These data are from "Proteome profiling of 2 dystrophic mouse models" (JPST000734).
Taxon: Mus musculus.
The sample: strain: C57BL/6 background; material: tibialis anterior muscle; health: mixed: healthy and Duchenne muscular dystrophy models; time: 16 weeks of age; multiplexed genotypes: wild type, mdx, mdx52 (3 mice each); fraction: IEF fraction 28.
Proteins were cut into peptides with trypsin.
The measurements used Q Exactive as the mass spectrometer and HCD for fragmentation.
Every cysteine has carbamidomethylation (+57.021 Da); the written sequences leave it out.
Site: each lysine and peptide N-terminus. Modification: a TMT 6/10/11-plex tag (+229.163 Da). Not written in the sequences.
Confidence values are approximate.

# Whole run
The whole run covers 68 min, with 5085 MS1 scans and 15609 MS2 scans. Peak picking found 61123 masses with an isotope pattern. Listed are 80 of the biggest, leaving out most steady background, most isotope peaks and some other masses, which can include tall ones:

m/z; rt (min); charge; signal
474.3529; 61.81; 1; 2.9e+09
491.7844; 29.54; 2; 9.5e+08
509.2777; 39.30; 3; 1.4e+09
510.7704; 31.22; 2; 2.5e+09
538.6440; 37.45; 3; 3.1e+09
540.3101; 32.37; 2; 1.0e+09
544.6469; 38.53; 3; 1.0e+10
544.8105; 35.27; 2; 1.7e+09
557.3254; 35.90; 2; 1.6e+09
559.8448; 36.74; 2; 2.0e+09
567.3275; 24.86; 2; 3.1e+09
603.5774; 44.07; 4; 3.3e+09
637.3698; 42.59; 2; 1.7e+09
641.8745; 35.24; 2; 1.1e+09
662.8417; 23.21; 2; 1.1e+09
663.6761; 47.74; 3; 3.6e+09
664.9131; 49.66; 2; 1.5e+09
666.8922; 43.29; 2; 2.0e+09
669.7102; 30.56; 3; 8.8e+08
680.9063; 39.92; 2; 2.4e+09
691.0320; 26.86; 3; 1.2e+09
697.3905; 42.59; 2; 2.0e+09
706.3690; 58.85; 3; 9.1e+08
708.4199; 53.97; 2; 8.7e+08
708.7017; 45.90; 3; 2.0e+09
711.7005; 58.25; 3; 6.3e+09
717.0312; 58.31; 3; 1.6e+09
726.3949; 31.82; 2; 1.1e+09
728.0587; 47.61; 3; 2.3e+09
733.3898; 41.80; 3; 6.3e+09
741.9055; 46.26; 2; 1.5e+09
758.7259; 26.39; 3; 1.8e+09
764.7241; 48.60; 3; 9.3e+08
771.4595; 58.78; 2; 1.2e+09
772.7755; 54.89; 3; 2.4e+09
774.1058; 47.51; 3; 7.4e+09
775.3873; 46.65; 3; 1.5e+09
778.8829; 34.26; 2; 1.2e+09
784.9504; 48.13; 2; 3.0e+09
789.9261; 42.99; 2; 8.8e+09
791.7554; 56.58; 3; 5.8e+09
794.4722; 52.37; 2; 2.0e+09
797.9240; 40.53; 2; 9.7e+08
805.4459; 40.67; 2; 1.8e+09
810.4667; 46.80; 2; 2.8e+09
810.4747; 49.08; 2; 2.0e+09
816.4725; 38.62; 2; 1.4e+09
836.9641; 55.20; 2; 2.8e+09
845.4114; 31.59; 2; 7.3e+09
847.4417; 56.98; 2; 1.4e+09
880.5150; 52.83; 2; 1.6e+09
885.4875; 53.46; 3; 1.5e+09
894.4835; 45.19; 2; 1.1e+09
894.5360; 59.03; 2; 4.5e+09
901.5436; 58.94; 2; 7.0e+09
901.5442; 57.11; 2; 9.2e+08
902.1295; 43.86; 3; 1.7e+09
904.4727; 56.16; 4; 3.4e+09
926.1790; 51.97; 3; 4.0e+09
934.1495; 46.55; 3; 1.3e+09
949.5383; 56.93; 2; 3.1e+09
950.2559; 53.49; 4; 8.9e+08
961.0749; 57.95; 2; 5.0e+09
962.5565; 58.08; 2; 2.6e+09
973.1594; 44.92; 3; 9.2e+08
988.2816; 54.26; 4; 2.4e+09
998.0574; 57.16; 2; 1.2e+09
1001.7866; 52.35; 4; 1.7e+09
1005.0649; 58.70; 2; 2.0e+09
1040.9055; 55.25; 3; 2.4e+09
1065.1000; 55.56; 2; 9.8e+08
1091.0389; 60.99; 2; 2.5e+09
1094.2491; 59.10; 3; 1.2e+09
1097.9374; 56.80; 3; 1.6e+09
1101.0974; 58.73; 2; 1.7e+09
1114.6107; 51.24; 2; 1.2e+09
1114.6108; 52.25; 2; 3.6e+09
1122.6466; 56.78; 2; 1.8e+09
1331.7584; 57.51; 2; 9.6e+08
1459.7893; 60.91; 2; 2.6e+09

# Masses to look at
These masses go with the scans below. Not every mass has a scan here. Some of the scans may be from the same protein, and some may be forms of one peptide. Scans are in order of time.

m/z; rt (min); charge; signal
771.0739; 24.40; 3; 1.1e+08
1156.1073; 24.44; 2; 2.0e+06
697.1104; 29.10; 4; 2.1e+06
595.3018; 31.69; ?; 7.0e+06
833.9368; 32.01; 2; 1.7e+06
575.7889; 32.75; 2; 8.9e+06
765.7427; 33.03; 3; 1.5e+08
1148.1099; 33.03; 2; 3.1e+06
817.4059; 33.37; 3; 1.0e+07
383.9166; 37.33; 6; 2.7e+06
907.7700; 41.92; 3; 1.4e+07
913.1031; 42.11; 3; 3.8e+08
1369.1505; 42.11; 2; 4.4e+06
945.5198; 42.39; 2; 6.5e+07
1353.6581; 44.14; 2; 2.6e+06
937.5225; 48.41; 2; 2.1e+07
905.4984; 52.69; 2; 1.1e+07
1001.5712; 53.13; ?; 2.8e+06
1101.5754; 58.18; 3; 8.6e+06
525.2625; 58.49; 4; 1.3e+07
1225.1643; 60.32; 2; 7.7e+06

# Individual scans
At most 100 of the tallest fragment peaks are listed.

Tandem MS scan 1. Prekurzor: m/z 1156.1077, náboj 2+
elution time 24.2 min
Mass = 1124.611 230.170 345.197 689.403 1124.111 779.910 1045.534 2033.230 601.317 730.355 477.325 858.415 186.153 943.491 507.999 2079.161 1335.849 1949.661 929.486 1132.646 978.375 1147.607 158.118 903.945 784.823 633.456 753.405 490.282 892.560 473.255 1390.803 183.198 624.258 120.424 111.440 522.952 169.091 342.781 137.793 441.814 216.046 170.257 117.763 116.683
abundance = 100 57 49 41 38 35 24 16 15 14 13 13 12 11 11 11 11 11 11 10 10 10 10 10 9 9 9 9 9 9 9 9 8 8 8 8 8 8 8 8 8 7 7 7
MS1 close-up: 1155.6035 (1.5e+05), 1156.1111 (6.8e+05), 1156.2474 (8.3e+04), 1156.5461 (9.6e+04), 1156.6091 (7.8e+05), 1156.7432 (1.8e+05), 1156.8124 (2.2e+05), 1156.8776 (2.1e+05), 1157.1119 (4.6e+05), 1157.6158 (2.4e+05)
Candidate peptides:
1. DQQEQVKEDM[+15.9949]ETK (confidence 0.99)
Peaks accounted for:
* 230.170 = tag ion
* 345.197 = b1
* 473.255 = b2
* 477.325 = y2
* 601.317 = b3
* 689.403 = y4-64
* 730.355 = b4
* 753.405 = y4
* 779.910 = b9^2
* 858.415 = b5
* 1124.111 = prec-64^2
* 1124.611 = prec-64^2 13C
* 1147.607 = prec-17^2

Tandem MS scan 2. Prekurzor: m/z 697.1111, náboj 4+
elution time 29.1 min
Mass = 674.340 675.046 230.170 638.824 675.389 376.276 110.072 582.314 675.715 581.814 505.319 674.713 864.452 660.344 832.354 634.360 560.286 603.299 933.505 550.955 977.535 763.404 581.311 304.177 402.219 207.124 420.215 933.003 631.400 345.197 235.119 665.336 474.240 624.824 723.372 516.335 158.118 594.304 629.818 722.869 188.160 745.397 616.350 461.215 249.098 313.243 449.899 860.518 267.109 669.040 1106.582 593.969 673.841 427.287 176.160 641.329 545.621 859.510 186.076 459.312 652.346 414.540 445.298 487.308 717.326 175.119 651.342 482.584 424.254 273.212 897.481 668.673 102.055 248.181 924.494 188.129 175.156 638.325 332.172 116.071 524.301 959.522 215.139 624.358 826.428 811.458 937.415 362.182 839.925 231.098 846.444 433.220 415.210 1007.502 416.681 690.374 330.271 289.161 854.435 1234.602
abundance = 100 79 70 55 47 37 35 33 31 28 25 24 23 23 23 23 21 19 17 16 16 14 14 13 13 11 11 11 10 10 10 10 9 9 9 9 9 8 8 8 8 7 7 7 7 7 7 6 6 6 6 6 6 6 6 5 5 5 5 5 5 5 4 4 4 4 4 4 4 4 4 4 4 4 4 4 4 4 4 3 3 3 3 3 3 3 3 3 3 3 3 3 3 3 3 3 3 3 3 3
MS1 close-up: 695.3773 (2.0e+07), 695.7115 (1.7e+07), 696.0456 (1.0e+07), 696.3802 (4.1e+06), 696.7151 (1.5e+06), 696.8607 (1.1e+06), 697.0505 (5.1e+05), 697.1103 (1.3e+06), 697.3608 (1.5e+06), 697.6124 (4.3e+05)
Candidate peptides:
1. DEENDSKAPPHELTEEEK at M+1 (confidence 0.99)
Peaks accounted for:
* 102.055 = E immonium
* 110.072 = H immonium
* 207.124 = internal PH-28
* 215.139 = internal LT
* 230.170 = tag ion
* 231.098 = internal TE
* 235.119 = internal PH
* 249.098 = internal HE-18
* 267.109 = internal HE
* 332.172 = internal PPH
* 345.197 = b1
* 376.276 = y1
* 427.287 = internal SK-18
* 445.298 = internal SK
* 461.215 = internal PPHE
* 474.240 = b2
* 487.308 = y2-18
* 505.319 = y2
* 516.335 = internal SKA
* 560.286 = b11^3
* 603.299 = b12^3
* 616.350 = y3-18
* 629.818 = b7-18^2
* 634.360 = y3
* 638.824 = b7^2
* 665.336 = b8-18^2
* 674.340 = b8^2
* 717.326 = b4
* 722.869 = b9^2
* 723.372 = b9^2 13C
* 745.397 = y4-18
* 763.404 = y4
* 832.354 = b5
* 839.925 = b11^2
* 846.444 = y5-18
* 864.452 = y5
* 959.522 = y6-18
* 977.535 = y6
* 1106.582 = y7

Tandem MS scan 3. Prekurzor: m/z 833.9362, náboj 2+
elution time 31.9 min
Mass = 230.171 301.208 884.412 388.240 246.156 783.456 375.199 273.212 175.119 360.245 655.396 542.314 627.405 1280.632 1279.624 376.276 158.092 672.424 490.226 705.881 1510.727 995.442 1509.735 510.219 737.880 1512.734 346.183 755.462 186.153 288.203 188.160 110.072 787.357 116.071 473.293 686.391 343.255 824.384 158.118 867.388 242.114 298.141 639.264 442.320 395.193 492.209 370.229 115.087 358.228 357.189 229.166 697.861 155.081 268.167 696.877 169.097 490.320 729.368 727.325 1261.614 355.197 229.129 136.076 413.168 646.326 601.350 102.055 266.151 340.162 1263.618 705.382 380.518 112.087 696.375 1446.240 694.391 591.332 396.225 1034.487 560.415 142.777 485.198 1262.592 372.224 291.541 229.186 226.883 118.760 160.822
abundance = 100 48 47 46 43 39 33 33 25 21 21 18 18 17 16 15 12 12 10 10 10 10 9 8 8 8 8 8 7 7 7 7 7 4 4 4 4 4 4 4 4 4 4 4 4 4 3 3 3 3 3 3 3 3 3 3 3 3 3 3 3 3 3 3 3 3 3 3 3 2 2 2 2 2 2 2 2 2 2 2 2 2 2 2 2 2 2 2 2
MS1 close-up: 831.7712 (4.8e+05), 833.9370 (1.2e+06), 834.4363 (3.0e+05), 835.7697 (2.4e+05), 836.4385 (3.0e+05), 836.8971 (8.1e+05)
Candidate peptides:
1. ASPGLQPPAEDEAR (confidence 0.99)
Peaks accounted for:
* 102.055 = E immonium
* 112.087 = R-17 immonium
* 155.081 = internal PG
* 158.092 = y1-17
* 169.097 = internal PA
* 175.119 = y1
* 229.129 = y2-17
* 230.171 = tag ion
* 242.114 = internal SPG
* 246.156 = y2
* 266.151 = internal PPA
* 268.167 = internal PGL
* 273.212 = a1
* 298.141 = internal PAE
* 301.208 = b1
* 355.197 = internal SPGL
* 357.189 = y3-18
* 360.245 = a2
* 370.229 = b2-18
* 375.199 = y3
* 388.240 = b2
* 395.193 = internal PPAE
* 396.225 = internal PGLQ
* 413.168 = internal PAED
* 490.226 = y4
* 510.219 = internal PPAED
* 542.314 = b4
* 627.405 = a5
* 639.264 = internal PPAEDE
* 655.396 = b5
* 755.462 = a6
* 783.456 = b6
* 787.357 = y7
* 867.388 = y8-17
* 884.412 = y8
* 995.442 = y9-17
* 1261.614 = y12-18
* 1262.592 = y12-17
* 1279.624 = y12
* 1280.632 = y12 13C

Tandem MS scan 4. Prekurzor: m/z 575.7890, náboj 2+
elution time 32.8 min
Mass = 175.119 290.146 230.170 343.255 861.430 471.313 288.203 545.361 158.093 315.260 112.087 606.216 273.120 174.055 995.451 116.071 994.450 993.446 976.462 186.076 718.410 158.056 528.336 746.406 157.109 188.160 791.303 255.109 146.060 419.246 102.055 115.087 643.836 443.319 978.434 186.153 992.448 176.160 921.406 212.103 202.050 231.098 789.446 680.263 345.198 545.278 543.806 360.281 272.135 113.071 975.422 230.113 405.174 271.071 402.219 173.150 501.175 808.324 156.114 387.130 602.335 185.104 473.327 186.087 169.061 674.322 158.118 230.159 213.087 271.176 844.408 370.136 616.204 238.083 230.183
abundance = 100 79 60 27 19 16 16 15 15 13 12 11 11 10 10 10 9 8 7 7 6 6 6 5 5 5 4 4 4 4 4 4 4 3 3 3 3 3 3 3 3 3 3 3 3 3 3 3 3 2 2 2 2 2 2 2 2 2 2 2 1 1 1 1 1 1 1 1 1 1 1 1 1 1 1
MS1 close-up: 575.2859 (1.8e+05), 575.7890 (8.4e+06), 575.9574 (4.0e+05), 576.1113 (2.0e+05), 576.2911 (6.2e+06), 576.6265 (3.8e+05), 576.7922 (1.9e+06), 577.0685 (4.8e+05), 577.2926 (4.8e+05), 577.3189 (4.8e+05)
Candidate peptides:
1. LQM[+15.9949]QDDR (confidence 0.98)
Peaks accounted for:
* 112.087 = R-17 immonium
* 157.109 = y1-18
* 158.093 = y1-17
* 175.119 = y1
* 230.170 = tag ion
* 272.135 = y2-18
* 273.120 = y2-17
* 290.146 = y2
* 315.260 = a1
* 343.255 = b1
* 405.174 = y3
* 443.319 = a2
* 471.313 = b2
* 680.263 = y5
* 718.410 = a4
* 746.406 = b4
* 791.303 = y6-17
* 808.324 = y6
* 844.408 = b5-17
* 861.430 = b5
* 976.462 = b6

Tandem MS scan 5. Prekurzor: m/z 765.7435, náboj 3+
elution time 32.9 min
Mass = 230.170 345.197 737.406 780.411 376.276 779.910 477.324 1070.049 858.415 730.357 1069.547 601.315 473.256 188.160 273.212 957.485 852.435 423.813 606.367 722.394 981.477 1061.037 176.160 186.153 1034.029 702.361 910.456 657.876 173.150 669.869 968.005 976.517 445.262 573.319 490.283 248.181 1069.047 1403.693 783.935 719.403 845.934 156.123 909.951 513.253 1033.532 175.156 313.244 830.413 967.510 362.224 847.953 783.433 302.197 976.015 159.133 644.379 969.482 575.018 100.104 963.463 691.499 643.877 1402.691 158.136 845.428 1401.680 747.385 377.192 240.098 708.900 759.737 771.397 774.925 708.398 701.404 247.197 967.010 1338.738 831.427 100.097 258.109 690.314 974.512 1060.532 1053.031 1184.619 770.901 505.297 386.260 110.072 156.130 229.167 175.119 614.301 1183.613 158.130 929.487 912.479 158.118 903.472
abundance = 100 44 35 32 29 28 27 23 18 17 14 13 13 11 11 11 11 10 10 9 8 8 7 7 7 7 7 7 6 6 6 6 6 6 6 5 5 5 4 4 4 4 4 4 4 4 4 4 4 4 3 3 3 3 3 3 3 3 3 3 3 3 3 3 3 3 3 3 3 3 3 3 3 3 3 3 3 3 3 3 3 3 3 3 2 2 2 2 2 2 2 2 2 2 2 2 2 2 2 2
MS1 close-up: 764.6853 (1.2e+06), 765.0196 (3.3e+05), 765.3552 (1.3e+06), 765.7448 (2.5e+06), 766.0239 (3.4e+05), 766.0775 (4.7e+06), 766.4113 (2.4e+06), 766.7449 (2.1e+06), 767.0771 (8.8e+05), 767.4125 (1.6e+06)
Relative to scan 1, this peptide measures about 15.99 Da lighter. Shared peaks include scan 1's b1, b2, b3, b4, b5, b9^2 and y2. Moved by the same mass: scan 1's y4 to 737.406.
Candidate peptides:
1. DQQEQVKEDMETK (confidence 0.99)
Peaks accounted for:
* 230.170 = tag ion
* 240.098 = internal QE-18
* 258.109 = internal QE
* 345.197 = b1
* 376.276 = y1
* 445.262 = a2
* 473.256 = b2
* 477.324 = y2
* 573.319 = a3
* 601.315 = b3
* 606.367 = y3
* 657.876 = b7^2
* 669.869 = y7^2
* 701.404 = internal VKED
* 702.361 = a4
* 719.403 = y8^2
* 722.394 = b8^2
* 730.357 = b4
* 737.406 = y4
* 759.737 = prec-18^3
* 770.901 = b9-18^2
* 771.397 = b9-17^2
* 774.925 = y9-17^2
* 779.910 = b9^2
* 780.411 = b9^2 13C
* 783.433 = y9^2
* 783.935 = y9^2 13C
* 845.428 = b10^2
* 845.934 = b10^2 13C
* 847.953 = y10^2
* 852.435 = y5
* 858.415 = b5
* 903.472 = y11-17^2
* 909.951 = b11^2
* 910.456 = b11^2 13C
* 929.487 = a6
* 957.485 = b6
* 963.463 = y6-18
* 967.010 = y12-18^2
* 967.510 = y12-18^2 13C
* 968.005 = y12-18^2 13C2
* 976.015 = y12^2
* 976.517 = y12^2 13C
* 981.477 = y6
* 1338.738 = y7

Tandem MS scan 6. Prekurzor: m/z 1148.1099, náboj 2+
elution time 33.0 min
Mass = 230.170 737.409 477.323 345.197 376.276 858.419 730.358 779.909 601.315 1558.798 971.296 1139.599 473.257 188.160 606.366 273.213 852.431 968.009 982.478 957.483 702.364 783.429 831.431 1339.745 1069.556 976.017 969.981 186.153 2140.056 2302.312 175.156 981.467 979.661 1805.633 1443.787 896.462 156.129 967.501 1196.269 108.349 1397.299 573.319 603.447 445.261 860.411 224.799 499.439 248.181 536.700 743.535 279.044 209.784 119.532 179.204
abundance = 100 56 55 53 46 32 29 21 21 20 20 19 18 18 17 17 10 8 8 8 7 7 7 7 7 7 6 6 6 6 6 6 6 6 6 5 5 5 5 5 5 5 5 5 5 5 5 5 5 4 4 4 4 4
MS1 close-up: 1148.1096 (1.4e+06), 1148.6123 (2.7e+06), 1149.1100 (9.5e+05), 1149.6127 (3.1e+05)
The same neutral mass as scan 5, at another charge and at about the same time. The peaks in common include scan 5's y1, y2, y3, y4, y5, y6, y9^2 and y12^2.
Candidate peptides:
1. DQQEQVKEDMETK (confidence 0.99)
Peaks accounted for:
* 230.170 = tag ion
* 345.197 = b1
* 376.276 = y1
* 445.261 = a2
* 473.257 = b2
* 477.323 = y2
* 573.319 = a3
* 601.315 = b3
* 606.366 = y3
* 702.364 = a4
* 730.358 = b4
* 737.409 = y4
* 779.909 = b9^2
* 783.429 = y9^2
* 852.431 = y5
* 858.419 = b5
* 957.483 = b6
* 967.501 = y12-17^2
* 968.009 = y12-17^2 13C
* 976.017 = y12^2
* 981.467 = y6
* 1139.599 = prec-17^2
* 1443.787 = b8
* 1558.798 = b9

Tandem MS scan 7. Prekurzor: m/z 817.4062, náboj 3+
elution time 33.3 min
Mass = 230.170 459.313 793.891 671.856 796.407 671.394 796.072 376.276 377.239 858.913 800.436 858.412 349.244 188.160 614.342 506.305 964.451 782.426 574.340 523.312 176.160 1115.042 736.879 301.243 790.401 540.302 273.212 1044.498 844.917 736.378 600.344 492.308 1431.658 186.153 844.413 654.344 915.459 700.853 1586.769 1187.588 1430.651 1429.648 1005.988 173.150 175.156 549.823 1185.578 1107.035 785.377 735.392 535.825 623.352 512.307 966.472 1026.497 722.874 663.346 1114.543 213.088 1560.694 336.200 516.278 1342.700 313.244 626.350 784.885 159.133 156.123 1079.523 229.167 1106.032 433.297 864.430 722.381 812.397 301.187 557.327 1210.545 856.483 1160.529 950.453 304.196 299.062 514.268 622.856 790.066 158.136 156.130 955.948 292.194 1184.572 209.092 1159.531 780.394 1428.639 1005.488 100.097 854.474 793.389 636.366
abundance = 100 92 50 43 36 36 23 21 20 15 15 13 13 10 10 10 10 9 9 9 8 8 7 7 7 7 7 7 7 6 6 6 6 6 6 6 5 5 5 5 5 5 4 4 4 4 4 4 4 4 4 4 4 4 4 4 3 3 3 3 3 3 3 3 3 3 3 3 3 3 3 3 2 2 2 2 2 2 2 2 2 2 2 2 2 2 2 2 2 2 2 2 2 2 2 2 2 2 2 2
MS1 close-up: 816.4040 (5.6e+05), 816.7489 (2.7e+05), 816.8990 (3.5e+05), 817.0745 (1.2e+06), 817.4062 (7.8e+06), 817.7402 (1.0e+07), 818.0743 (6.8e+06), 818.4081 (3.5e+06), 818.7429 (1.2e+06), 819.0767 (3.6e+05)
Candidate peptides:
1. FYNKSEDEDEPDM[+15.9949]K (confidence 0.99)
Peaks accounted for:
* 230.170 = tag ion
* 349.244 = a1
* 376.276 = y1
* 377.239 = b1
* 459.313 = y2-64
* 506.305 = b4^2
* 512.307 = a2
* 523.312 = y2
* 540.302 = b2
* 549.823 = b5^2
* 574.340 = y3-64
* 614.342 = b6^2
* 626.350 = a3
* 654.344 = b3
* 663.346 = b7-17^2
* 671.394 = y4-64
* 671.856 = b7^2
* 735.392 = y4
* 736.378 = b8^2
* 736.879 = b8^2 13C
* 784.885 = b9-18^2
* 785.377 = b9-17^2
* 793.891 = b9^2
* 796.072 = prec-64^3
* 796.407 = prec-64^3 13C
* 800.436 = y5-64
* 858.412 = b10^2
* 858.913 = b10^2 13C
* 864.430 = y5
* 915.459 = y6-64
* 955.948 = y12^2
* 964.451 = b12^2
* 1044.498 = y7-64
* 1159.531 = y8-64
* 1160.529 = y8-64 13C
* 1342.700 = b7
* 1586.769 = b9

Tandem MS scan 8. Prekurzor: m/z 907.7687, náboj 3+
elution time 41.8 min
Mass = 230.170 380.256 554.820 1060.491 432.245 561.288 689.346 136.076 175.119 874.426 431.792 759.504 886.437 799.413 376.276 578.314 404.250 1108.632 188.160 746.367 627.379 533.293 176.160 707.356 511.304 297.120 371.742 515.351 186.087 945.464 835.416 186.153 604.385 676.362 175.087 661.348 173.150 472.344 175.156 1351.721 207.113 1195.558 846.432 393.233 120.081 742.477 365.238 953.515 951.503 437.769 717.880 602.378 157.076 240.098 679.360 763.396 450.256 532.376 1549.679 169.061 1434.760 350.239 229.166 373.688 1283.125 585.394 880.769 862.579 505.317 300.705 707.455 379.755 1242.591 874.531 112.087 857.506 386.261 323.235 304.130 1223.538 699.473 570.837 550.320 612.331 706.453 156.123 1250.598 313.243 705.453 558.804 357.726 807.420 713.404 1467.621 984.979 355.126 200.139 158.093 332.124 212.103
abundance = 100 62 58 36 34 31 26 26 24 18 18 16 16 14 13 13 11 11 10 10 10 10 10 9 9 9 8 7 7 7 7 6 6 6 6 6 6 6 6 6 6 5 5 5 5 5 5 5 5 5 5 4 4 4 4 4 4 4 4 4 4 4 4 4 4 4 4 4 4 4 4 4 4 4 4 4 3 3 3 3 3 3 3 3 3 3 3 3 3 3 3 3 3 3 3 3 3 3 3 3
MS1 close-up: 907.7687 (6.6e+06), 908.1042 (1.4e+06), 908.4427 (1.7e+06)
Candidate peptides:
1. W[+15.9949]EQGQADYM[+15.9949]GADSFDNIKR (confidence 0.90)
Peaks accounted for:
* 112.087 = R-17 immonium
* 120.081 = F immonium
* 136.076 = Y immonium
* 158.093 = y1-17
* 175.119 = y1
* 186.087 = internal QG
* 230.170 = tag ion
* 323.235 = y3^2
* 371.742 = y4-17^2
* 380.256 = y4^2
* 404.250 = a1
* 432.245 = b1
* 437.769 = y5^2
* 511.304 = y6^2
* 515.351 = y2-17
* 532.376 = y2
* 533.293 = a2
* 554.820 = y7^2
* 561.288 = b2
* 585.394 = internal NIK
* 612.331 = y8^2
* 661.348 = a3
* 676.362 = y10^2
* 689.346 = b3
* 742.477 = y4-17
* 746.367 = b4
* 759.504 = y4
* 846.432 = a5
* 857.506 = y5-17
* 874.426 = b5
* 874.531 = y5
* 886.437 = prec-64^3
* 945.464 = b6
* 1060.491 = b7
* 1108.632 = y7
* 1351.721 = y10
* 1434.760 = y11-64
* 1549.679 = b12-64

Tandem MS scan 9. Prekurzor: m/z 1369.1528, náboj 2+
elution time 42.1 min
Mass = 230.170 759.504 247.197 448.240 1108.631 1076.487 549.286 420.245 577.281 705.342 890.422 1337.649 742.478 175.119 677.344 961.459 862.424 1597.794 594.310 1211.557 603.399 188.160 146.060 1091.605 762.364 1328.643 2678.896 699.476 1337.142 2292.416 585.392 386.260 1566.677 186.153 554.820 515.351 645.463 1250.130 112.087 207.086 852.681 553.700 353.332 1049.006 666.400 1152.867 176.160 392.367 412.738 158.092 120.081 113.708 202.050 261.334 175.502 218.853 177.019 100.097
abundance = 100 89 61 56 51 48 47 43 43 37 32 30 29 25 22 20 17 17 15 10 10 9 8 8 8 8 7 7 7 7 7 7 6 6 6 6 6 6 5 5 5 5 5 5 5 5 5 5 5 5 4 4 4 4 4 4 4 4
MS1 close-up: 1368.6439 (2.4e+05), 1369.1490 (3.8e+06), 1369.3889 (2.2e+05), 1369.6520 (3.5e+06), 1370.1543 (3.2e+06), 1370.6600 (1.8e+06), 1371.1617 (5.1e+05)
Compared with scan 8, this peptide measures about 16.01 Da heavier. The peaks in common include scan 8's y1, y4 and y7. Moved by the same mass: scan 8's b1 to 448.240, b2 to 577.281, b3 to 705.342, b4 to 762.364, b5 to 890.422.
Candidate peptides:
1. W[+31.9898]EQGQADYM[+15.9949]GADSFDNIKR (confidence 0.90)
Peaks accounted for:
* 112.087 = R-17 immonium
* 120.081 = F immonium
* 158.092 = y1-17
* 175.119 = y1
* 230.170 = tag ion
* 420.245 = a1
* 448.240 = b1
* 515.351 = y2-17
* 549.286 = a2
* 577.281 = b2
* 585.392 = internal NIK
* 645.463 = y3
* 677.344 = a3
* 705.342 = b3
* 742.478 = y4-17
* 759.504 = y4
* 762.364 = b4
* 862.424 = a5
* 890.422 = b5
* 961.459 = b6
* 1076.487 = b7
* 1091.605 = y7-17
* 1108.631 = y7

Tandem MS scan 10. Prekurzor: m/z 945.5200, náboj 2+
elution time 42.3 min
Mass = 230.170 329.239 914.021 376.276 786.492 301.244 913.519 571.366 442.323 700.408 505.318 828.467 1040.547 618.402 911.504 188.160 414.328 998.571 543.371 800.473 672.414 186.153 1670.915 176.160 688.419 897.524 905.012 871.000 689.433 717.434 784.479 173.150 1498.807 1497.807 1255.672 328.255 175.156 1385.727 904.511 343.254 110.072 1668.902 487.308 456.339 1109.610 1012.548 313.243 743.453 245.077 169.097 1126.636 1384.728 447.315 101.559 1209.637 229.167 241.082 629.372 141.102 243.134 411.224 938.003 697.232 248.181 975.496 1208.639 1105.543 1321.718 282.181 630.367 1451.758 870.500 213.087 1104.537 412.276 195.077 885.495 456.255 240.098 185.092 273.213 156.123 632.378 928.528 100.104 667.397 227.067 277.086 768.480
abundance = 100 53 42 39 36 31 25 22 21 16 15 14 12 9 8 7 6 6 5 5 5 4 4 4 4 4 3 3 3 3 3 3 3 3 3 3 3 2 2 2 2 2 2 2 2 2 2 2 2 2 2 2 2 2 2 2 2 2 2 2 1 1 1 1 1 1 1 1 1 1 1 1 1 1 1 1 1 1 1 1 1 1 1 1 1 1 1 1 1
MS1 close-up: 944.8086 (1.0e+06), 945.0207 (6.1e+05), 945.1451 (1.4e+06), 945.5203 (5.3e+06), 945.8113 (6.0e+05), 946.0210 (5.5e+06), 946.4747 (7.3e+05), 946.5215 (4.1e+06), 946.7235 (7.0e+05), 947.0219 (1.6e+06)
Candidate peptides:
1. VIEEQM[+15.9949]EPALEK (confidence 0.99)
Peaks accounted for:
* 141.102 = internal PA-28
* 169.097 = internal PA
* 230.170 = tag ion
* 243.134 = internal IE
* 277.086 = internal M[+15.9949]E
* 282.181 = internal PAL
* 301.244 = a1
* 329.239 = b1
* 376.276 = y1
* 411.224 = internal EPAL
* 414.328 = a2
* 442.323 = b2
* 487.308 = y2-18
* 505.318 = y2
* 543.371 = a3
* 571.366 = b3
* 618.402 = y3
* 672.414 = y4-17
* 689.433 = y4
* 700.408 = b4
* 768.480 = y5-18
* 786.492 = y5
* 800.473 = a5
* 828.467 = b5
* 897.524 = y6-18
* 911.504 = b6-64
* 913.519 = prec-64^2
* 914.021 = prec-64^2 13C
* 975.496 = b6
* 998.571 = y7-64
* 1040.547 = b7-64
* 1104.537 = b7
* 1105.543 = b7 13C
* 1126.636 = y8-64
* 1208.639 = b9-64
* 1209.637 = b9-64 13C
* 1255.672 = y9-64
* 1321.718 = b10-64
* 1385.727 = b10
* 1497.807 = y11-64
* 1498.807 = y11-64 13C

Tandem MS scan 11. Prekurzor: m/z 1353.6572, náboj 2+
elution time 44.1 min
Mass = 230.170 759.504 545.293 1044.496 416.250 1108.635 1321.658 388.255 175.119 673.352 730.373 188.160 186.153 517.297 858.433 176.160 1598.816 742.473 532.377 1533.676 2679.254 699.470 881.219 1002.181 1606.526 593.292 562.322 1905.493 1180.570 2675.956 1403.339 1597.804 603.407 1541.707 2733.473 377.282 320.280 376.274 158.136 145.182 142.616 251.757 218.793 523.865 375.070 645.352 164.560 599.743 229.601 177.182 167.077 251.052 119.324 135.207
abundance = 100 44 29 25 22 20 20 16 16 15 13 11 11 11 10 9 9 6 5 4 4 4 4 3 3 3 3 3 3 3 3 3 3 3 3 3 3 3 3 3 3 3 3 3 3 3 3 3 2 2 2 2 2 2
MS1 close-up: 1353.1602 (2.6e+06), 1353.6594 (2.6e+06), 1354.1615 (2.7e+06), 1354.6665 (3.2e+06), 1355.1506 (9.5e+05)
Candidate peptides:
1. WEQGQADYM[+15.9949]GADSFDNIKR at M+1 (confidence 0.99)
Peaks accounted for:
* 175.119 = y1
* 230.170 = tag ion
* 388.255 = a1
* 416.250 = b1
* 517.297 = a2
* 532.377 = y2
* 545.293 = b2
* 645.352 = a3
* 673.352 = b3
* 730.373 = b4
* 742.473 = y4-17
* 759.504 = y4
* 858.433 = b5
* 1044.496 = b7
* 1108.635 = y7
* 1533.676 = b12-64

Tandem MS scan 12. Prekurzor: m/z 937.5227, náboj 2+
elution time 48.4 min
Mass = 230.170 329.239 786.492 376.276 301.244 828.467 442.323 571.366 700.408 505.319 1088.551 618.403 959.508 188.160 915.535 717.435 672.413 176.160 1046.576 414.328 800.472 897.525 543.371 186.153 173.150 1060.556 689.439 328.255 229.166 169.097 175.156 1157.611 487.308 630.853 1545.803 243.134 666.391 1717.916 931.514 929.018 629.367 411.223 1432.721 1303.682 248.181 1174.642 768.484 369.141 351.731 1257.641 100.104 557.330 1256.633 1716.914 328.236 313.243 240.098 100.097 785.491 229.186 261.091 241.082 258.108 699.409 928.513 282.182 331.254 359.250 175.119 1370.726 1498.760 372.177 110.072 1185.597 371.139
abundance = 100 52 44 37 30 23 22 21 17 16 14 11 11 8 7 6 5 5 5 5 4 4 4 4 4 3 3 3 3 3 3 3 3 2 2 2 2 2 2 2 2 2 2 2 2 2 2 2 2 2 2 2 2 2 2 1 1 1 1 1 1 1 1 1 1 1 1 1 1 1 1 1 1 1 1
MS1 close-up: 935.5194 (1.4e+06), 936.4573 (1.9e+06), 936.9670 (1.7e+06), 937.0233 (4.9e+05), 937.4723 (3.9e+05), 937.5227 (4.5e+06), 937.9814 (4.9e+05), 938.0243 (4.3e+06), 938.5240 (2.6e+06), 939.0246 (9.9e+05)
Compared with scan 10, the neutral mass is about 15.99 Da lighter. The peaks in common include scan 10's b3, b4, b5, y1, y2, y3, y4 and y5. Moved by the same mass: scan 10's b6 to 959.508, b7 to 1088.551.
Candidate peptides:
1. VIEEQMEPALEK (confidence 0.99)
Peaks accounted for:
* 169.097 = internal PA
* 230.170 = tag ion
* 240.098 = internal EQ-18
* 243.134 = internal IE
* 258.108 = internal EQ
* 261.091 = internal ME
* 282.182 = internal PAL
* 301.244 = a1
* 329.239 = b1
* 359.250 = y1-17
* 372.177 = internal IEE
* 376.276 = y1
* 411.223 = internal EPAL
* 414.328 = a2
* 442.323 = b2
* 487.308 = y2-18
* 505.319 = y2
* 543.371 = a3
* 571.366 = b3
* 618.403 = y3
* 672.413 = y4-17
* 689.439 = y4
* 700.408 = b4
* 768.484 = y5-18
* 786.492 = y5
* 800.472 = a5
* 828.467 = b5
* 897.525 = y6-18
* 915.535 = y6
* 928.513 = prec-18^2
* 929.018 = prec-18^2 13C
* 931.514 = a6
* 959.508 = b6
* 1046.576 = y7
* 1060.556 = a7
* 1088.551 = b7
* 1157.611 = y8-17
* 1174.642 = y8
* 1185.597 = b8
* 1256.633 = b9
* 1257.641 = b9 13C
* 1303.682 = y9
* 1432.721 = y10
* 1498.760 = b11
* 1545.803 = y11

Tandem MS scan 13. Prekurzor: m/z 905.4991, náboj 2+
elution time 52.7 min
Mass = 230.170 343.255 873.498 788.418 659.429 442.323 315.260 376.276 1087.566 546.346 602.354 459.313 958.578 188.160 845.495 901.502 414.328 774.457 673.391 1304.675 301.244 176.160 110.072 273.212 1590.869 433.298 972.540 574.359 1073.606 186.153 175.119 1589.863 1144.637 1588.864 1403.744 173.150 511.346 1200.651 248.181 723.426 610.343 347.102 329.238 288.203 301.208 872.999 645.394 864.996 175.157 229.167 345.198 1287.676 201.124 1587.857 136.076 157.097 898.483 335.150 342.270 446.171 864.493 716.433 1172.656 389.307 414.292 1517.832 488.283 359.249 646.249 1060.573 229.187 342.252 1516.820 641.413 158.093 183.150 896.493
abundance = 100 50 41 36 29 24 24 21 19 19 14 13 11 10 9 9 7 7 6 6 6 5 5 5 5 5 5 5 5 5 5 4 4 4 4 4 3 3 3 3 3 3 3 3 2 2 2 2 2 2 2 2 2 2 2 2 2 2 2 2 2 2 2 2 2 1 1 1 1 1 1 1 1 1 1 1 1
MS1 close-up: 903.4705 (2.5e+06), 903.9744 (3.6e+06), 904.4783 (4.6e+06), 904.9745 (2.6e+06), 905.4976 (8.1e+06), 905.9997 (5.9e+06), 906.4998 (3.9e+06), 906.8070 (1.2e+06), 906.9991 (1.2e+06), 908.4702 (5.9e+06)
Candidate peptides:
1. LVCADIADISM[+15.9949]K (confidence 0.99)
Peaks accounted for:
* 230.170 = tag ion
* 315.260 = a1
* 343.255 = b1
* 347.102 = internal CAD
* 359.249 = y1-17
* 376.276 = y1
* 414.328 = a2
* 442.323 = b2
* 446.171 = internal VCAD
* 459.313 = y2-64
* 546.346 = y3-64
* 574.359 = a3
* 602.354 = b3
* 610.343 = y3
* 645.394 = a4
* 659.429 = y4-64
* 673.391 = b4
* 723.426 = y4
* 774.457 = y5-64
* 788.418 = b5
* 845.495 = y6-64
* 873.498 = prec-64^2
* 896.493 = prec-18^2
* 901.502 = b6
* 958.578 = y7-64
* 972.540 = b7
* 1073.606 = y8-64
* 1087.566 = b8
* 1144.637 = y9-64
* 1172.656 = a9
* 1200.651 = b9
* 1287.676 = b10
* 1304.675 = y10-64
* 1403.744 = y11-64

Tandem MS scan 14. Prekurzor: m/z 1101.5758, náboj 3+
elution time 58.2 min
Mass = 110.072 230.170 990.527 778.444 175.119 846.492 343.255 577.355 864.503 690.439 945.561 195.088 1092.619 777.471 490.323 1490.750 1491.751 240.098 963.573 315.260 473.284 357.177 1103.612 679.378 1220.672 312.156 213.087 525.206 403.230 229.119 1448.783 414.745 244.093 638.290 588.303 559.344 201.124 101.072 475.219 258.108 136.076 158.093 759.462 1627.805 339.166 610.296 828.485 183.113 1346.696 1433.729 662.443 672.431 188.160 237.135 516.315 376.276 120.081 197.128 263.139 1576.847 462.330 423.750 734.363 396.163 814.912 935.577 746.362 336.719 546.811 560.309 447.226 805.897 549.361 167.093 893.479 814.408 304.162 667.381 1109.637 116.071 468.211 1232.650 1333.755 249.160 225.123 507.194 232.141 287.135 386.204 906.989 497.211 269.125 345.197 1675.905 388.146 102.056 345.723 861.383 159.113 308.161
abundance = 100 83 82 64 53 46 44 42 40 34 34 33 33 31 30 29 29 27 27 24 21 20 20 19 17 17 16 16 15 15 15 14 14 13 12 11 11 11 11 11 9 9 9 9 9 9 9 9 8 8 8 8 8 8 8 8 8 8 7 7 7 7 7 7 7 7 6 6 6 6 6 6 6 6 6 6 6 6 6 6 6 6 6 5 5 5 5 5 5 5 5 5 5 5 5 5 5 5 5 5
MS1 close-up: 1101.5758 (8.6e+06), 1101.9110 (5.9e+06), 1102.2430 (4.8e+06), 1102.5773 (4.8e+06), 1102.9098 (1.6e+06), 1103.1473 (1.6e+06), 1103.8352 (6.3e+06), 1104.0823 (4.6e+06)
Candidate peptides:
1. LFSLSSVEQLDQVHGSNEIPDVYIVER (confidence 0.99)
Peaks accounted for:
* 101.072 = Q immonium
* 102.056 = E immonium
* 110.072 = H immonium
* 120.081 = F immonium
* 136.076 = Y immonium
* 158.093 = y1-17
* 167.093 = internal HG-28
* 175.119 = y1
* 183.113 = internal SL-18
* 195.088 = internal HG
* 201.124 = internal SL
* 213.087 = internal PD
* 229.119 = internal VE
* 230.170 = tag ion
* 237.135 = internal VH
* 240.098 = internal EQ-18
* 244.093 = internal DQ
* 258.108 = internal EQ
* 263.139 = internal VY
* 287.135 = y2-17
* 304.162 = y2
* 312.156 = internal PDV
* 315.260 = a1
* 339.166 = internal VEQ-18
* 343.255 = b1
* 357.177 = internal VEQ
* 386.204 = y3-17
* 388.146 = internal GSNE
* 396.163 = internal HGSN
* 403.230 = y3
* 462.330 = a2
* 475.219 = internal PDVY
* 490.323 = b2
* 516.315 = y4
* 549.361 = a3
* 559.344 = b3-18
* 577.355 = b3
* 588.303 = internal PDVYI
* 662.443 = a4
* 672.431 = b4-18
* 679.378 = y5
* 690.439 = b4
* 759.462 = b5-18
* 777.471 = b5
* 778.444 = y6
* 805.897 = y14-17^2
* 814.408 = y14^2
* 814.912 = y14^2 13C
* 846.492 = b6-18
* 864.503 = b6
* 893.479 = y7
* 906.989 = b14^2
* 935.577 = a7
* 945.561 = b7-18
* 963.573 = b7
* 990.527 = y8
* 1092.619 = b8
* 1103.612 = y9
* 1220.672 = b9
* 1232.650 = y10
* 1333.755 = b10
* 1346.696 = y11
* 1433.729 = y12
* 1448.783 = b11
* 1490.750 = y13
* 1491.751 = y13 13C
* 1576.847 = b12
* 1627.805 = y14
* 1675.905 = b13

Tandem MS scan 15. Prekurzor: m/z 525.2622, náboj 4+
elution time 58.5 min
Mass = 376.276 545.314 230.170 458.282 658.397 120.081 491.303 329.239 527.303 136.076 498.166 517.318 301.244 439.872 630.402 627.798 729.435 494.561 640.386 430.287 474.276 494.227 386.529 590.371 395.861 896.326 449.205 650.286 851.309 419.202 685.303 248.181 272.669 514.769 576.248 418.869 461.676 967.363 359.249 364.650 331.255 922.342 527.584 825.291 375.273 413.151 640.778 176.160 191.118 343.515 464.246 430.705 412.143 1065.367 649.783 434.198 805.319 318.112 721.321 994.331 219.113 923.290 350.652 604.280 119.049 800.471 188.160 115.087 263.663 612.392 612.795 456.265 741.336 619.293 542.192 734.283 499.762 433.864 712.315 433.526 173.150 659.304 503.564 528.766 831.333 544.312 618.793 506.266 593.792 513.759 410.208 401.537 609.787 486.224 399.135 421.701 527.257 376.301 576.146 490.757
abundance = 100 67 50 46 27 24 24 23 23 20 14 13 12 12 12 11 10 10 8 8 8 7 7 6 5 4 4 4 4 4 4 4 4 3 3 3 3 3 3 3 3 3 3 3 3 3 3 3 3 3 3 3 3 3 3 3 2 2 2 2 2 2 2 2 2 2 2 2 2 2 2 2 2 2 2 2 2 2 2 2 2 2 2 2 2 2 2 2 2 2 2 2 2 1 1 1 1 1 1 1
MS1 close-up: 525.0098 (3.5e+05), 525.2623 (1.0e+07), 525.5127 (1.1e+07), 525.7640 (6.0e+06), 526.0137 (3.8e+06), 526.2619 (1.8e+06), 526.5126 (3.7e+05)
Candidate peptides:
1. VESLAAFAECYVDK and a calcium ion in place of two protons (+37.947 Da), position not fixed by the fragments (confidence 0.90)
Peaks accounted for:
* 120.081 = F immonium
* 136.076 = Y immonium
* 191.118 = internal AF-28
* 219.113 = internal AF
* 230.170 = tag ion
* 301.244 = a1
* 329.239 = b1
* 359.249 = y1-17
* 376.276 = y1
* 430.287 = a2
* 458.282 = b2
* 474.276 = y2-17
* 491.303 = y2
* 517.318 = a3
* 527.303 = b3-18
* 545.314 = b3
* 576.248 = y7^2
* 590.371 = y3
* 630.402 = a4
* 640.386 = b4-18
* 640.778 = y8-18^2
* 649.783 = y8^2
* 658.397 = b4
* 685.303 = y9^2
* 712.315 = y10-17^2
* 729.435 = b5
* 800.471 = b6

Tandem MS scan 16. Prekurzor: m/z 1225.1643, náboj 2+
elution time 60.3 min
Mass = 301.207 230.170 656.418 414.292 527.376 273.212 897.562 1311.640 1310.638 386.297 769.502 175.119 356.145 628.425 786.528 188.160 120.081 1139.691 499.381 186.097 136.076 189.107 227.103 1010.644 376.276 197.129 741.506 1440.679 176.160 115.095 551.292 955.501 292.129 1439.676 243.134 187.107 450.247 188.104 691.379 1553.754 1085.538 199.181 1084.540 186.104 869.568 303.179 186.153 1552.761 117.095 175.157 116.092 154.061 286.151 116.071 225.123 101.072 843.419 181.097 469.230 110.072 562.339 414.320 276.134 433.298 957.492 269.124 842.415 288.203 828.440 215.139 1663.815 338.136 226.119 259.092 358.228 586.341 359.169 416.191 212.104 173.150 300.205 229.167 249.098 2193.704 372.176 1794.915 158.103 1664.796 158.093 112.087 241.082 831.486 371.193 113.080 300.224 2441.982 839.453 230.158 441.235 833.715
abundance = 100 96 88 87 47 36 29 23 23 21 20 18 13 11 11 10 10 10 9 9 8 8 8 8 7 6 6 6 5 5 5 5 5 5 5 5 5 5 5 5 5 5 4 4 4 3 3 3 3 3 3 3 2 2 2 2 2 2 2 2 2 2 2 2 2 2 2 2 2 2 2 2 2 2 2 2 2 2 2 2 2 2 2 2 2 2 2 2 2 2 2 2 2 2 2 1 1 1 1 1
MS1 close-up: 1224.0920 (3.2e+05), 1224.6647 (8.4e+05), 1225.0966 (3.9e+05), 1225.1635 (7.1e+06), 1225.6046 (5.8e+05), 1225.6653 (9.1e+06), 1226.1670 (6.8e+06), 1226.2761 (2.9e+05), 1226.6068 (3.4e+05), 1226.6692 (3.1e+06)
Candidate peptides:
1. ALLELQLEPEELYQTFQR (confidence 0.50)
2. ALLELQLEPEEIYQTFQR (confidence 0.50)
The sequence fits with Ile and with Leu.
Peaks accounted for (best match):
* 101.072 = Q immonium
* 112.087 = R-17 immonium
* 120.081 = F immonium
* 136.076 = Y immonium
* 158.093 = y1-17
* 175.119 = y1
* 215.139 = internal LE-28
* 225.123 = internal LE-18
* 227.103 = internal EP
* 230.170 = tag ion
* 241.082 = internal EE-18
* 243.134 = internal LE
* 259.092 = internal EE
* 273.212 = a1
* 276.134 = internal FQ
* 286.151 = y2-17
* 292.129 = internal YQ
* 301.207 = b1
* 303.179 = y2
* 338.136 = internal EPE-18
* 356.145 = internal EPE
* 371.193 = internal ELQ
* 372.176 = internal EEL
* 386.297 = a2
* 414.292 = b2
* 450.247 = y3
* 469.230 = internal LEPE
* 499.381 = a3
* 527.376 = b3
* 551.292 = y4
* 628.425 = a4
* 656.418 = b4
* 741.506 = a5
* 769.502 = b5
* 842.415 = y6
* 869.568 = a6
* 897.562 = b6
* 955.501 = y7
* 1010.644 = b7
* 1084.540 = y8
* 1085.538 = y8 13C
* 1139.691 = b8
* 1310.638 = y10
* 1311.640 = y10 13C
* 1439.676 = y11
* 1440.679 = y11 13C
* 1552.761 = y12
* 1553.754 = y12 13C

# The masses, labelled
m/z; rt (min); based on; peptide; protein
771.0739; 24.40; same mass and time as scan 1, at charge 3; DQQEQVKEDM[+15.9949]ETK; Ryr1 (or a close relative)
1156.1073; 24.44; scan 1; DQQEQVKEDM[+15.9949]ETK; Ryr1 (or a close relative)
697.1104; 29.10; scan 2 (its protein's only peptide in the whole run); DEENDSKAPPHELTEEEK at M+1; Dync1i2 (rests on one peptide)
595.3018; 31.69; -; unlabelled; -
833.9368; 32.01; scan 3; ASPGLQPPAEDEAR; Ryr1
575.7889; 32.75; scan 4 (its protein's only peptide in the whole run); LQM[+15.9949]QDDR; Rassf4 (rests on one peptide)
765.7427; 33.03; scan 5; DQQEQVKEDMETK; Ryr1 (or a close relative)
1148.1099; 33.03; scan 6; DQQEQVKEDMETK; Ryr1 (or a close relative)
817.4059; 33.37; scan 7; FYNKSEDEDEPDM[+15.9949]K; Ryr1
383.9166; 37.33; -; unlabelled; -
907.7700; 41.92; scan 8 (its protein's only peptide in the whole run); W[+15.9949]EQGQADYM[+15.9949]GADSFDNIKR; Gyg1 (rests on one peptide)
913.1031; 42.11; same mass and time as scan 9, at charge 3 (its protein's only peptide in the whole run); W[+31.9898]EQGQADYM[+15.9949]GADSFDNIKR; Gyg1 (rests on one peptide)
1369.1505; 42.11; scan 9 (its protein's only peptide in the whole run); W[+31.9898]EQGQADYM[+15.9949]GADSFDNIKR; Gyg1 (rests on one peptide)
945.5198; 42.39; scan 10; VIEEQM[+15.9949]EPALEK; Lrpprc
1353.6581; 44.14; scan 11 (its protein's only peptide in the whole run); WEQGQADYM[+15.9949]GADSFDNIKR at M+1; Gyg1 (rests on one peptide)
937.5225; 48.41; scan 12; VIEEQMEPALEK; Lrpprc
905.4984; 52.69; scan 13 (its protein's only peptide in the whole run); LVCADIADISM[+15.9949]K; Rnmt (rests on one peptide)
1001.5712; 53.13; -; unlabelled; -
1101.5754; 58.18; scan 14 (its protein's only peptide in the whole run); LFSLSSVEQLDQVHGSNEIPDVYIVER; Wipi1 (rests on one peptide)
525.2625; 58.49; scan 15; VESLAAFAECYVDK + a calcium ion in place of two protons (+37.947 Da) (site open); Ryr1
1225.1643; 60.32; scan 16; ALLELQLEPEELYQTFQR (I or L uncertain); Eef2

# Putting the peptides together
- Scans 1, 3, 5, 6, 7 and 15: 4 peptides of Ryanodine receptor 1 (Ryr1, E9PZQ0). These scans cover residues 1312-1325, 1956-1969, 4860-4873 and 4943-4955 of its 5035 residues. 1 of the peptides could also come from a close relative.